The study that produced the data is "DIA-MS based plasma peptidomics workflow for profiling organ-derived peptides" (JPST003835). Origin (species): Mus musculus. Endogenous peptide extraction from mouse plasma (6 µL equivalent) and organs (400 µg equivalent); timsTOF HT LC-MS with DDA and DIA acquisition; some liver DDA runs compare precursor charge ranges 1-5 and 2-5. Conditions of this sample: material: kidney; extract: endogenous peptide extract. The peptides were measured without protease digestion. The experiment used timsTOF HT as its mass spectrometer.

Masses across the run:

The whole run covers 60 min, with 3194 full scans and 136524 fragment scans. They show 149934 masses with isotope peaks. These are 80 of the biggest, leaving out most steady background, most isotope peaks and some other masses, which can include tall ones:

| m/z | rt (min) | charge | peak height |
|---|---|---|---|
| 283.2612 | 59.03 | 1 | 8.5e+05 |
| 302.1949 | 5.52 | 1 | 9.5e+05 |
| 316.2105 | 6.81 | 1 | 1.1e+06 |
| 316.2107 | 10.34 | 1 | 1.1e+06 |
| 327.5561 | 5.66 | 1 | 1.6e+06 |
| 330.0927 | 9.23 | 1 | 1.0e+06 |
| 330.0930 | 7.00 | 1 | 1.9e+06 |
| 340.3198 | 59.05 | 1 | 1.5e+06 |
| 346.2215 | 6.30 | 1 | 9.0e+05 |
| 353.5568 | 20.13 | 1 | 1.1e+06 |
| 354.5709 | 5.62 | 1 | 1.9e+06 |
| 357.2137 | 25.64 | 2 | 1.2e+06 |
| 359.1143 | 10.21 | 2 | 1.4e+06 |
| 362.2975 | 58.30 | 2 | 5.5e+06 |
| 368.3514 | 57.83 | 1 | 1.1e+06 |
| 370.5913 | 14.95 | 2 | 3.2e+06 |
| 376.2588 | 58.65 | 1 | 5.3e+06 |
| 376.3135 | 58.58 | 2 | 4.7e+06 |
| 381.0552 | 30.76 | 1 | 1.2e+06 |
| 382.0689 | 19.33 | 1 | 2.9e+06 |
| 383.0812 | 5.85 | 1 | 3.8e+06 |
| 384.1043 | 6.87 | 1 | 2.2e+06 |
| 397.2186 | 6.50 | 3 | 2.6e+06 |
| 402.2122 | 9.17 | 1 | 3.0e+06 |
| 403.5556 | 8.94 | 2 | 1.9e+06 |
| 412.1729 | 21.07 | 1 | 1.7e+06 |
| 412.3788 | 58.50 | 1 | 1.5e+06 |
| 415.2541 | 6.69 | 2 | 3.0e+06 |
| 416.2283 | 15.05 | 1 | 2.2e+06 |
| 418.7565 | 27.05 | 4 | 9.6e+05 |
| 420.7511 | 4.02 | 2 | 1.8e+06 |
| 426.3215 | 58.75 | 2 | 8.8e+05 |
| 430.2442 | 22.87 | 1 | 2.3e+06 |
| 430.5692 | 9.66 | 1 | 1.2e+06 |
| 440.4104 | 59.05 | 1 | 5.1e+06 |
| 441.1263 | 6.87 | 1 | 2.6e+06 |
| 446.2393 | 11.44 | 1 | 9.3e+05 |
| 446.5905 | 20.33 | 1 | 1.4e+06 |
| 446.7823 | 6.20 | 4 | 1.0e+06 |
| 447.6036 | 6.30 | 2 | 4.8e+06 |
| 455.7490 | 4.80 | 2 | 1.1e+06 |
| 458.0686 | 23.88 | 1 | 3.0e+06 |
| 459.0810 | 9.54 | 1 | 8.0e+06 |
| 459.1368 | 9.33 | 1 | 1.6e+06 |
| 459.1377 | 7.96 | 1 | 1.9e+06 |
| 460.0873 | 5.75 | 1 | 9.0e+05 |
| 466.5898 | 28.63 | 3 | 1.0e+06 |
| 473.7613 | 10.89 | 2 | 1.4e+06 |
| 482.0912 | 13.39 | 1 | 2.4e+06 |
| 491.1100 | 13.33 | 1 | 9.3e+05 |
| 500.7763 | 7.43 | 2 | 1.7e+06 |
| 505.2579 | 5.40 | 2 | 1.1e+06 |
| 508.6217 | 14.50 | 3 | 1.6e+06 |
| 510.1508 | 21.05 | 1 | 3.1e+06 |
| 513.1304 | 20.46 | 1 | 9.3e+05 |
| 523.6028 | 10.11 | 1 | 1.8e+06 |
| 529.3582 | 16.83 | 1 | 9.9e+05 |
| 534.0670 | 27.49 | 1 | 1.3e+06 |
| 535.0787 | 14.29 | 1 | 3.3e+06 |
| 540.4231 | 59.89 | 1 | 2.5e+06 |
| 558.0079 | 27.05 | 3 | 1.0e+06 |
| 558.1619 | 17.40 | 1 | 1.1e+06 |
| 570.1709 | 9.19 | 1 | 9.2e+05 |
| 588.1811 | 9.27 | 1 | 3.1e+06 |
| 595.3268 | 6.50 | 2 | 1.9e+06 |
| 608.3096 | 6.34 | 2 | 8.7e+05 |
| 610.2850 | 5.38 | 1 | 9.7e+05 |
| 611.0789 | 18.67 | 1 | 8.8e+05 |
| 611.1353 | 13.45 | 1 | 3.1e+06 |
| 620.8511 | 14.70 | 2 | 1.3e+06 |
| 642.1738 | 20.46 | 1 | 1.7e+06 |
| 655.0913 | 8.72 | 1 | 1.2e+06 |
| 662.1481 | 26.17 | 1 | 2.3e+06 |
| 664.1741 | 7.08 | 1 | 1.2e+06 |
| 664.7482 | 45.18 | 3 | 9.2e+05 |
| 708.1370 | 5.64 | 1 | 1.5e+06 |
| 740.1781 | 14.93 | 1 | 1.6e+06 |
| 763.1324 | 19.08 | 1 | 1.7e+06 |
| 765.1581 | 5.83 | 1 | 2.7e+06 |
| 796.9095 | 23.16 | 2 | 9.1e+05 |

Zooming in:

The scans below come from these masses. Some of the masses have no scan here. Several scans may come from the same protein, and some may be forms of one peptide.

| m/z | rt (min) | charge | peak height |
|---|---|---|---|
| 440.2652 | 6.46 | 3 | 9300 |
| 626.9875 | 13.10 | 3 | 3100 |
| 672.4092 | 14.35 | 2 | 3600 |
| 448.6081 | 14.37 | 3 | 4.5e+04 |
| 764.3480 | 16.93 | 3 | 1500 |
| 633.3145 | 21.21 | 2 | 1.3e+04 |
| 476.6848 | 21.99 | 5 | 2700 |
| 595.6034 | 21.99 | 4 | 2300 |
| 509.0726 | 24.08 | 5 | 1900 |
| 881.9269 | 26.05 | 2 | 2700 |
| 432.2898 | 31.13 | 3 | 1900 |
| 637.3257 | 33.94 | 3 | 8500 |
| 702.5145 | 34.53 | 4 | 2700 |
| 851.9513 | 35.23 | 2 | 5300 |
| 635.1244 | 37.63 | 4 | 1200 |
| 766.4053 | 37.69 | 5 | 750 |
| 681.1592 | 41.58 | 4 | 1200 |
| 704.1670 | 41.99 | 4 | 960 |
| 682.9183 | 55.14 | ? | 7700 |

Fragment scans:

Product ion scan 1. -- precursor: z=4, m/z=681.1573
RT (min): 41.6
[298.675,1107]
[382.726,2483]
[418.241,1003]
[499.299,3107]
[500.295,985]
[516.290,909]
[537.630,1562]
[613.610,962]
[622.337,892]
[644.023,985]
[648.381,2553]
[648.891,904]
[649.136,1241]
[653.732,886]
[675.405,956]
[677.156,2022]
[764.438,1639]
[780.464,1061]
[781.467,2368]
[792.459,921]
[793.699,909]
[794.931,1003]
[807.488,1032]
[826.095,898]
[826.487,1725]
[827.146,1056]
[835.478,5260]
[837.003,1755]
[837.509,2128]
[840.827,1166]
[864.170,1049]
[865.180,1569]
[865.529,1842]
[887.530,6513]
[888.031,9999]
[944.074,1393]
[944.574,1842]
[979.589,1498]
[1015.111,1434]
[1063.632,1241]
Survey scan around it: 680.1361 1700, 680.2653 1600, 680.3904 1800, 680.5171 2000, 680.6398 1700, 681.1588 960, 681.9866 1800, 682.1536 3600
Peak identities: b6++ (298.675), b8++ (382.726), b9++ (418.241), b5+ (499.299), b7-H2O+ (675.405), b8+ (764.438), y12++ (780.464), a9+ (807.488), b22+++ (826.487), b9+ (835.478), y13++ (837.003), y13++ M+1 (837.509), b23+++ (864.170), y14++ (887.530), y14++ M+1 (888.031), y15++ (944.074), y15++ M+1 (944.574), y16++ (979.589), y17++ (1015.111), y18++ (1063.632)
Peptide: AASRLPPAALTLKQFMRRQQVLLL
Chance of being right: 90%
Source protein: LYR motif-containing protein 2 (Lyrm2, Q8R033)

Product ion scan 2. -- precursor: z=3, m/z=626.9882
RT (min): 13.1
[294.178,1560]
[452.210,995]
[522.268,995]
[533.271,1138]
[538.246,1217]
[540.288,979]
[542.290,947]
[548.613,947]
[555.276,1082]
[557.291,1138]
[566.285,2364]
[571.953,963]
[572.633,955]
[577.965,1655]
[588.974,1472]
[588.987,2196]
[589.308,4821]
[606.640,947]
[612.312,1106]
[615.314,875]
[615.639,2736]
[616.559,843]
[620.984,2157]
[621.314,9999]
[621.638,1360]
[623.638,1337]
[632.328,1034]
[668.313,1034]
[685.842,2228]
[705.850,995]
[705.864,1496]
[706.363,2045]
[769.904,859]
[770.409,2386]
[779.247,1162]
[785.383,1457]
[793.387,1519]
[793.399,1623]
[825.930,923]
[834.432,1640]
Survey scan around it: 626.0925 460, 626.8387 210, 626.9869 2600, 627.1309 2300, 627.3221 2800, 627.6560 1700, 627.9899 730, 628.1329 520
Peak identities: y2+ (294.178), b4-NH3+ (452.210), y14+++ (588.974), p-H2O+++ (620.984), p-NH3+++ (621.314), b11++ (685.842), y11++ (705.864), y11++ M+1 (706.363), y12++ (769.904), b13++ (793.387), y13-NH3++ (825.930), y13++ (834.432)
Peptide: NPEKLNRFQQDSQKF
Chance of being right: 90%
Source protein: Arf-GAP with coiled-coil, ANK repeat and PH domain-containing protein 2 (Acap2, Q6ZQK5)

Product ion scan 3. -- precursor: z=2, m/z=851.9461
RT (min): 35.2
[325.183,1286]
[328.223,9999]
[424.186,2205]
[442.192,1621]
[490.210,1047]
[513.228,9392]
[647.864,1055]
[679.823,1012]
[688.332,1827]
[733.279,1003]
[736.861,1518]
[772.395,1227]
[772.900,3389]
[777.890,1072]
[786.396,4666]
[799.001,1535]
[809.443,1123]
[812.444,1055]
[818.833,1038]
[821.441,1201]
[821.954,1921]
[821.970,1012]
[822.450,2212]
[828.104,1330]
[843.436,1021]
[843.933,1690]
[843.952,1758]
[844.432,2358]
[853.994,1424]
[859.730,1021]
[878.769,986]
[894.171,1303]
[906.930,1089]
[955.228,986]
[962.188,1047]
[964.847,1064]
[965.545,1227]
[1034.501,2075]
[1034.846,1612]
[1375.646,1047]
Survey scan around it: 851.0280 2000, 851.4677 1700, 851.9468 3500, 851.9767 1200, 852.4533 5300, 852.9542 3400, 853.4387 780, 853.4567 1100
Peak identities: y3+ (328.223), b4-H2O+ (424.186), b4+ (442.192), b5+ (513.228), b12-NH3++ (679.823), b12++ (688.332), b13++ (736.861), b14++ (786.396), p-NH3++ (843.436), p-NH3++ M+1 (843.933), p-NH3++ M+2 (844.432), y8+ (965.545)
Peptide: [-17.0265]-QSKDAPQSKFFQPVL
Chance of being right: 90%
Source protein: 2,4-dienoyl-CoA reductase [(3E)-enoyl-CoA-producing], mitochondrial (Decr1, Q9CQ62)

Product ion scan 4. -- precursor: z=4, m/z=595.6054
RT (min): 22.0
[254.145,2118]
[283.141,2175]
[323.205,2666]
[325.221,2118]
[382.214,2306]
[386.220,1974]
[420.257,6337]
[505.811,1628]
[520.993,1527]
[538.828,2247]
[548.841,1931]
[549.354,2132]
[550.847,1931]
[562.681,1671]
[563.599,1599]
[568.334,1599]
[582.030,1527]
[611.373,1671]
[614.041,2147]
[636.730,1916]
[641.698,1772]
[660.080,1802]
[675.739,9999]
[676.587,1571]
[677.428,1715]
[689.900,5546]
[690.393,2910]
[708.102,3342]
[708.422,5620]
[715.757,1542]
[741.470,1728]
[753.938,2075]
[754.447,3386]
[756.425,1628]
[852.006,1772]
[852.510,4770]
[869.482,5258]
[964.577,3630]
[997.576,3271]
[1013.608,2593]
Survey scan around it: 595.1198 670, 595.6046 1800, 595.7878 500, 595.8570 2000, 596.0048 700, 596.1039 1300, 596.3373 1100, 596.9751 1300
Peak identities: internal PGQ (283.141), internal KPP (323.205), internal KPV (325.221), internal KPPP (420.257), y15+++ (568.334), y18+++ (675.739), y12++ (689.900), y19+++ (708.102), y13++ (753.938), y13++ M+1 (754.447), y15++ (852.006), y7+ (869.482), y17++ (964.577), y8+ (997.576)
Peptide: [+42.0106]-SKPPPKPVKPGQVKVFRALYT
Chance of being right: 90%
Source protein: Osteoclast-stimulating factor 1 (Ostf1, Q62422)

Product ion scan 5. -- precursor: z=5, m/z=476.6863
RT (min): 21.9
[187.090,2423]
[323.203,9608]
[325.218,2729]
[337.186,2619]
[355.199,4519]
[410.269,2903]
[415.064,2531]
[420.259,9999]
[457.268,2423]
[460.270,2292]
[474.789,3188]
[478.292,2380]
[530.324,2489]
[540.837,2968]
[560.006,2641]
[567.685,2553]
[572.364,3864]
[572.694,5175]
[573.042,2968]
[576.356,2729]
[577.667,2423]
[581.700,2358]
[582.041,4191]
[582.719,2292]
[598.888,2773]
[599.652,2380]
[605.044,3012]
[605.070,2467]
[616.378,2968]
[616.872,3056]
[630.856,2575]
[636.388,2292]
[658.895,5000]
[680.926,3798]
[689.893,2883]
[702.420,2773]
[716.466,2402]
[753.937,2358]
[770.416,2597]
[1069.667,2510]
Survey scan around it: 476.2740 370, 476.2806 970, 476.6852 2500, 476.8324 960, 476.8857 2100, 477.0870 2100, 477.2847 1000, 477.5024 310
Peak identities: b3-H2O+ (337.186), b3+ (355.199), y12+++ (460.270), b10-H2O++ (540.837), y12++ (689.893), y13++ (753.937), y6+ (770.416)
Peptide: [+42.0106]-SKPPPKPVKPGQVKVFRALYT
Chance of being right: 60%
Source protein: Osteoclast-stimulating factor 1 (Ostf1, Q62422), if the peptide is right

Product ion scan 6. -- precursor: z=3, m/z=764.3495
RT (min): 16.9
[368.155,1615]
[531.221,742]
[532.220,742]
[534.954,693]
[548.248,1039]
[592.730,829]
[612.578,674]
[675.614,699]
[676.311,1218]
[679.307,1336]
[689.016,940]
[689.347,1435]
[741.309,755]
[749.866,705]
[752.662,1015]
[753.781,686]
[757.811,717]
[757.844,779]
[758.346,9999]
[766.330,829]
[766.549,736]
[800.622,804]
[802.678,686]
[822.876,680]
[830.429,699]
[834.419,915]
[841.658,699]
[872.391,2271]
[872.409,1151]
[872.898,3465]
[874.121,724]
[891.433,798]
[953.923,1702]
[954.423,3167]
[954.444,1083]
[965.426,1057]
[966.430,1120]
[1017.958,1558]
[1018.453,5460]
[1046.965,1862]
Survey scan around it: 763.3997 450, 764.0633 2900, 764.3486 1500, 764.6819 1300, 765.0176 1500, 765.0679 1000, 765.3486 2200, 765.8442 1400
Peak identities: b3-NH3+ (368.155), b4-NH3+ (531.221), b4+ (548.248), y11++ (676.311), y12++ (757.844), p-H2O+++ (758.346), y14++ (872.391), y14++ M+1 (872.898), y15++ (953.923), y15++ M+1 (954.423), b16-NH3++ (965.426), y16++ (1017.958), b17-NH3++ (1046.965)
Peptide: QQQYTQYGHNQRPPYGYY
Chance of being right: 90%
Source protein: RNA guanine-N7 methyltransferase activating subunit (Ramac, Q9CQY2)

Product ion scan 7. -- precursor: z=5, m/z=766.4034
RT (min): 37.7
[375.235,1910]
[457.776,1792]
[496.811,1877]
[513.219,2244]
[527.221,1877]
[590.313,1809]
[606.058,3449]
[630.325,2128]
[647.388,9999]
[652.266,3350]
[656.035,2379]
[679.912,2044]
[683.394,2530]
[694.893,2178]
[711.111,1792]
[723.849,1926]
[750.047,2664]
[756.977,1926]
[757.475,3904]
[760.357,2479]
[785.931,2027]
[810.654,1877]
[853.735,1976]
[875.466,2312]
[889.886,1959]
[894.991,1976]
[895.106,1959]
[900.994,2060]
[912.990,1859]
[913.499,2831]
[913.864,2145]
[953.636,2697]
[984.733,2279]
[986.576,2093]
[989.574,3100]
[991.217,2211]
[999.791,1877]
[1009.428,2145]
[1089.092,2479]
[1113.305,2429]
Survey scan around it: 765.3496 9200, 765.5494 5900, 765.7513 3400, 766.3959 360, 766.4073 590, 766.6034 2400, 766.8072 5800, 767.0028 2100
Peak identities: no assignments
Peptide: no peptide assigned

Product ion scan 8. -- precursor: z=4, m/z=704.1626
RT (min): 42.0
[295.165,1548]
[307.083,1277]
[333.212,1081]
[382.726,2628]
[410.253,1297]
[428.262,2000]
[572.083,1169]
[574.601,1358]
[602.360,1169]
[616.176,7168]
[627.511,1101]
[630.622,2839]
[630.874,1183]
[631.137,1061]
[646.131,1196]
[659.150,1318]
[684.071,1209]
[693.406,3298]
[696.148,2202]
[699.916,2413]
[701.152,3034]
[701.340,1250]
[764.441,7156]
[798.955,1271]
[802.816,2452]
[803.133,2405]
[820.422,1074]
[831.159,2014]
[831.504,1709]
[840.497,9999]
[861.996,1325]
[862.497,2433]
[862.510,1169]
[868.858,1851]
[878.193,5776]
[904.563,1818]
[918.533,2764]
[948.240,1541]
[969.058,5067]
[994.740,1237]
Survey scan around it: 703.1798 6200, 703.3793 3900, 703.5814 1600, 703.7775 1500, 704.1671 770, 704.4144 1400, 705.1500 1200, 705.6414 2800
Peak identities: y2+ (295.165), b8++ (382.726), b4-H2O+ (410.253), b4+ (428.262), y16+++ (684.071), b7+ (693.406), b8+ (764.441), b22+++ (840.497), y13++ (861.996), y13++ M+1 (862.497), b23+++ (878.193), y14++ (918.533), y15++ (969.058)
Peptide: ASRLPPAALTLKQFMRRQQVLLLY
Chance of being right: 90%
Source protein: LYR motif-containing protein 2 (Lyrm2, Q8R033)

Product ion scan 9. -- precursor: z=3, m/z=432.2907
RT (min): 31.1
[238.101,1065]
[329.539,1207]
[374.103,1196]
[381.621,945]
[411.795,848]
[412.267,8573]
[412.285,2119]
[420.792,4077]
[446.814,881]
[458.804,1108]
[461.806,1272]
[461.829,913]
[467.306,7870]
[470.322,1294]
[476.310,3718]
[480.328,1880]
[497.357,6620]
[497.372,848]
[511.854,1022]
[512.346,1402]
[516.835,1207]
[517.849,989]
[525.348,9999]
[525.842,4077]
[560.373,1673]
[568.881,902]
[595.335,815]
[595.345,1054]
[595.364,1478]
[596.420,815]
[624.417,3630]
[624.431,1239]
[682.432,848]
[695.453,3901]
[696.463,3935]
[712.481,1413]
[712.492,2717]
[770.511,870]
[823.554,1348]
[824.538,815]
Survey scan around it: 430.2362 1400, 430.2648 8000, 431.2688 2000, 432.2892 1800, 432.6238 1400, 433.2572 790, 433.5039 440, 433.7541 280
Peak identities: b4+ (412.267), b8++ (412.285), b9-H2O++ (467.306), b9++ (476.310), a5+ (497.357), b10-H2O++ (516.835), b5+ (525.348), b10++ (525.842), a6+ (596.420), b6+ (624.417), b7+ (695.453), y7+ (770.511), b8+ (823.554)
Peptide: RLAAIVAKQVLL
Chance of being right: 99%
Source protein: Large ribosomal subunit protein uL13 (Rpl13a, P19253)

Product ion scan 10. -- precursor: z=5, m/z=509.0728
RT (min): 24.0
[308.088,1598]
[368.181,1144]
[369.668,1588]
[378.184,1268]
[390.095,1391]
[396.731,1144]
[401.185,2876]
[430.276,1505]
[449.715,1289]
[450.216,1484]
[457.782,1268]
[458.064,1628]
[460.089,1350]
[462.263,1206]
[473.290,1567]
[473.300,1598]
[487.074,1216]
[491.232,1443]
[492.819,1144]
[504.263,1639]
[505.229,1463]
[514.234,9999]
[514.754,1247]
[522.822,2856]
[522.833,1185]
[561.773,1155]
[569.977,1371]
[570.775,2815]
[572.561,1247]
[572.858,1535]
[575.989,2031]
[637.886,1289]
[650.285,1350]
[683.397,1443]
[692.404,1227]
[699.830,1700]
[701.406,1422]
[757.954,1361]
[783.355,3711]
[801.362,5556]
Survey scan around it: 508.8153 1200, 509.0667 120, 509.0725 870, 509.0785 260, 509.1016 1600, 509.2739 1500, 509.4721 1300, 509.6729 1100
Peak identities: b6++ (401.185), b7++ (449.715), y8++ (473.290), b8-H2O++ (505.229), b8++ (514.234), y9++ (522.822), b9-H2O++ (561.773), b9++ (570.775), y12-H2O++ (692.404), b11++ (699.830), y12++ (701.406), y13++ (757.954), b6-H2O+ (783.355), b6+ (801.362)
Peptide: EHRSQYPEIEEVVSKKDNKLL
Chance of being right: 90%
Source protein: NADH dehydrogenase [ubiquinone] 1 alpha subcomplex assembly factor 4 (Ndufaf4, Q9D1H6)

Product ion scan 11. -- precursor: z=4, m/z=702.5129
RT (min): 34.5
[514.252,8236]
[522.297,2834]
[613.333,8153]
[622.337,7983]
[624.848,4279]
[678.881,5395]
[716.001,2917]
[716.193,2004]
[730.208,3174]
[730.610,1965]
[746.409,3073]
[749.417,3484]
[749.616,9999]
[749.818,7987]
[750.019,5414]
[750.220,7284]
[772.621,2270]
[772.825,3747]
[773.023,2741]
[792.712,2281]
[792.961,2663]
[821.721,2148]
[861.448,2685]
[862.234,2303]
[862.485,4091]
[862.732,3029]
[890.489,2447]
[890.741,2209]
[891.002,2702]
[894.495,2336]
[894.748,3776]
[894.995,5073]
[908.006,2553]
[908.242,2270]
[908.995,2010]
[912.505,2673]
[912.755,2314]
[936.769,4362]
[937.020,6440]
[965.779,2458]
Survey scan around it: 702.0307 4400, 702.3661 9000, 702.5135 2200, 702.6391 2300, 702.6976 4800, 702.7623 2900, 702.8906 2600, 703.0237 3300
Peak identities: no assignments
Peptide: unknown

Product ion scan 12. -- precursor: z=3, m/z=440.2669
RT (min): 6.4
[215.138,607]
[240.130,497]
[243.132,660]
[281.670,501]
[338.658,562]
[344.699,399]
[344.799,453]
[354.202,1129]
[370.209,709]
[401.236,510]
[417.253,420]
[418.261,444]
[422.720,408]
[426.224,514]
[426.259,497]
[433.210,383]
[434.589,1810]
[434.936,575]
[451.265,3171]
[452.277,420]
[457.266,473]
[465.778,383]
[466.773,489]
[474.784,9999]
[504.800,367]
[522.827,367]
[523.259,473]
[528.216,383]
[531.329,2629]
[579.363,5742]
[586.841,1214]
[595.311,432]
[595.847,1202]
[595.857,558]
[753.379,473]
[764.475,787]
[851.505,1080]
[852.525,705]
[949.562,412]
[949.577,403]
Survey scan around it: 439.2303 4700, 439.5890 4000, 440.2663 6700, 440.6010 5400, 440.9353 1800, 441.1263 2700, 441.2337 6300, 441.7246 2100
Peak identities: internal EL-CO (215.138), b2-H2O+ (240.130), internal EL (243.132), y4-NH3++ (281.670), b3-NH3+ (354.202), internal PSGK (370.209), y7-H2O++ (417.253), y7++ (426.259), p-NH3+++ (434.589), y3+ (451.265), y8-H2O++ (465.778), y8++ (474.784), y9++ (531.329), y4+ (579.363), y10-H2O++ (586.841), b6-NH3+ (595.311), y10++ (595.847), y6+ (764.475), y7+ (851.505)
Peptide: KELPSGKKYLR
Chance of being right: 99%
Source protein: Peroxiredoxin-6 (Prdx6, O08709)

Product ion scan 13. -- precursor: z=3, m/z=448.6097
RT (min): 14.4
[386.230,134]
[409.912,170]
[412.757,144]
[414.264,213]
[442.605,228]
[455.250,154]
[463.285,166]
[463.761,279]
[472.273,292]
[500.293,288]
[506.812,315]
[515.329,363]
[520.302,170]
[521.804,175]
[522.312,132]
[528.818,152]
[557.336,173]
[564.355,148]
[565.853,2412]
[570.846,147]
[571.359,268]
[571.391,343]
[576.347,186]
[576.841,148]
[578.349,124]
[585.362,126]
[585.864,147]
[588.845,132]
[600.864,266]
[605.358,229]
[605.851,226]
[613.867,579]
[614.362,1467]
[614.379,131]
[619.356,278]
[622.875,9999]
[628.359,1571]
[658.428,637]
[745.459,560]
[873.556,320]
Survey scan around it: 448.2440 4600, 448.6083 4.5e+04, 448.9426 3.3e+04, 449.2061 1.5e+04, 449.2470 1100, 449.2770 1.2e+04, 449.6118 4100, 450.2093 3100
Peak identities: p-H2O+++ (442.605), internal NTRK (500.293), y9-NH3++ (506.812), y9++ (515.329), b9++ (521.804), y10-NH3++ (557.336), y10++ (565.853), y5+ (571.391), b10++ (578.349), y11-H2O++ (613.867), y11-NH3++ (614.362), y11++ (622.875), y6+ (658.428), y7+ (745.459), y8+ (873.556)
Peptide: VNTRKSSLRLLG
Chance of being right: 99%
Source protein: ATPase family, AAA domain containing 2B (Atad2b, E9Q166)

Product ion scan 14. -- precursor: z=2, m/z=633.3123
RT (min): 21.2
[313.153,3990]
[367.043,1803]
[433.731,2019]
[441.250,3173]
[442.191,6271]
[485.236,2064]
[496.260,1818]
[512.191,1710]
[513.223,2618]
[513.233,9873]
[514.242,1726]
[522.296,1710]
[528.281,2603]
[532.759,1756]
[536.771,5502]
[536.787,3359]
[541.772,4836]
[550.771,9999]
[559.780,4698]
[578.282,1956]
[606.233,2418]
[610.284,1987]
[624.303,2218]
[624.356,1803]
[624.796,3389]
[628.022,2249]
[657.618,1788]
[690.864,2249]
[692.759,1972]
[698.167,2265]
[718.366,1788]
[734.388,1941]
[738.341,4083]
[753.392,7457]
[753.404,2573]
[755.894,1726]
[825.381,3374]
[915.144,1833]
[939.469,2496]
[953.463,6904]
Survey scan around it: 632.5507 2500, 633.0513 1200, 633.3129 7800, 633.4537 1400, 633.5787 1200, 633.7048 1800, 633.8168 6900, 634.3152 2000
Relative to scan 3, the neutral mass is about 437.27 Da lighter. Recurring here: that scan's b4+ and b5+. Shifted by that mass: that scan's y8+ to 528.281 (y4+ here).
Peak identities: y2+ (313.153), y3+ (441.250), b4+ (442.191), a5+ (485.236), b5+ (513.233), y4+ (528.281), b10-H2O++ (541.772), b10++ (550.771), b6+ (610.284), p-H2O++ (624.303), p-NH3++ (624.796), b7+ (738.341), y6+ (753.392), b8+ (825.381), y8+ (939.469), b9+ (953.463)
Peptide: [-17.0265]-QSKDAPQSKFF
Chance of being right: 99%
Source protein: 2,4-dienoyl-CoA reductase [(3E)-enoyl-CoA-producing], mitochondrial (Decr1, Q9CQ62)

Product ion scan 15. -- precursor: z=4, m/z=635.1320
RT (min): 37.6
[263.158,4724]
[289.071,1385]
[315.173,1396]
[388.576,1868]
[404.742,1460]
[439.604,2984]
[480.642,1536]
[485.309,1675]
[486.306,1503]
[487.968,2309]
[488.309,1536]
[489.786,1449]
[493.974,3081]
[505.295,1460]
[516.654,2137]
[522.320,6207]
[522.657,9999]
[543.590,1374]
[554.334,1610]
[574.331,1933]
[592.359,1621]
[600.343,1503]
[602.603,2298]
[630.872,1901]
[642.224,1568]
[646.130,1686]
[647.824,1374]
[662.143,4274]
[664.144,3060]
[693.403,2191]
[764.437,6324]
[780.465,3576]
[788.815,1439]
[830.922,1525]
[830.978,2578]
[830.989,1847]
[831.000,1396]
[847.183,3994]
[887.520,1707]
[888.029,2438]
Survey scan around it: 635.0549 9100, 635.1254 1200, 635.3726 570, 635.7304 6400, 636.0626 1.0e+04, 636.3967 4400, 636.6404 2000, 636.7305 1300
Compared with scan 8, this peptide measures about 276.12 Da lighter. Shared peaks include scan 8's b7+ and b8+. Shifted by that mass, divided by the ion's charge: that scan's y14++ to 780.465 (y12++ here), y15++ to 830.989 (y13++ here).
Peak identities: b5++ (263.158), b3+ (315.173), b10++ (489.786), y8++ (522.320), y13+++ (554.334), p-NH3++++ (630.872), b7+ (693.403), b8+ (764.437), y12++ (780.465), y13++ (830.989), y14++ (887.520), y14++ M+1 (888.029)
Peptide: ASRLPPAALTLKQFMRRQQVLL
Chance of being right: 90%
Source protein: LYR motif-containing protein 2 (Lyrm2, Q8R033)

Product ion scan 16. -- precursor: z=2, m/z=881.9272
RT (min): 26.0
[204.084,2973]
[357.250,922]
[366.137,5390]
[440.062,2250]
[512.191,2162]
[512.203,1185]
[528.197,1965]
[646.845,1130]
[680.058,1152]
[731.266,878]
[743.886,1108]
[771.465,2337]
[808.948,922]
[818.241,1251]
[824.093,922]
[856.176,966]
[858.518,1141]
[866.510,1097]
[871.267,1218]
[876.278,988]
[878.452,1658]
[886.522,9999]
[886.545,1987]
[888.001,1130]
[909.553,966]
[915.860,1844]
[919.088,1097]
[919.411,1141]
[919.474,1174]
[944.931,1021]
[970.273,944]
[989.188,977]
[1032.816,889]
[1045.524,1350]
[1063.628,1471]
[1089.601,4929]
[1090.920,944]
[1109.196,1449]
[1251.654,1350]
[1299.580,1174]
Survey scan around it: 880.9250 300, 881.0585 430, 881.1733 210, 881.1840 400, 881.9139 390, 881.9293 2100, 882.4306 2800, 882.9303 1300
Peak identities: no assignments
Peptide: unknown

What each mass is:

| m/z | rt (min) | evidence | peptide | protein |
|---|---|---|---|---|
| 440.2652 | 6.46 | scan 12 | KELPSGKKYLR | Prdx6 |
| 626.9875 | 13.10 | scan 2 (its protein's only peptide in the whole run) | NPEKLNRFQQDSQKF | Acap2 (rests on one peptide) |
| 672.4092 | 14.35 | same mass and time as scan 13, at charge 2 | VNTRKSSLRLLG | Atad2b |
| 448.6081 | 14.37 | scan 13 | VNTRKSSLRLLG | Atad2b |
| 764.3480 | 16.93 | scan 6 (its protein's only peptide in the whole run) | QQQYTQYGHNQRPPYGYY | Ramac (rests on one peptide) |
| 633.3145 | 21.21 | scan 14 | [-17.0265]-QSKDAPQSKFF | Decr1 |
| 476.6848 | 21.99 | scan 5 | [+42.0106]-SKPPPKPVKPGQVKVFRALYT (uncertain) | Ostf1, if the peptide is right |
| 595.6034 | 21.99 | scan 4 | [+42.0106]-SKPPPKPVKPGQVKVFRALYT | Ostf1 |
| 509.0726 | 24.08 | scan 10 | EHRSQYPEIEEVVSKKDNKLL | Ndufaf4 |
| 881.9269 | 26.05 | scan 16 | no label | - |
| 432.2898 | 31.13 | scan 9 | RLAAIVAKQVLL | Rpl13a |
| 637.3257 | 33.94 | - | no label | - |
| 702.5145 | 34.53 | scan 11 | no label | - |
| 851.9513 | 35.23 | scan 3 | [-17.0265]-QSKDAPQSKFFQPVL | Decr1 |
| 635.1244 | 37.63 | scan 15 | ASRLPPAALTLKQFMRRQQVLL | Lyrm2 |
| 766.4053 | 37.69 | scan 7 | no label | - |
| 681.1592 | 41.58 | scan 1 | AASRLPPAALTLKQFMRRQQVLLL | Lyrm2 |
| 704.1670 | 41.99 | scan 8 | ASRLPPAALTLKQFMRRQQVLLLY | Lyrm2 |
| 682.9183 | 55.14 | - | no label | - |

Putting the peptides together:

- Scans 1, 8 and 15: 3 peptides of LYR motif-containing protein 2 (Lyrm2, Q8R033). These scans cover residues 2-26 of its 88 residues.
- Scans 3 and 14: 2 peptides of 2,4-dienoyl-CoA reductase [(3E)-enoyl-CoA-producing], mitochondrial (Decr1, Q9CQ62). These scans cover residues 34-48 of its 335 residues.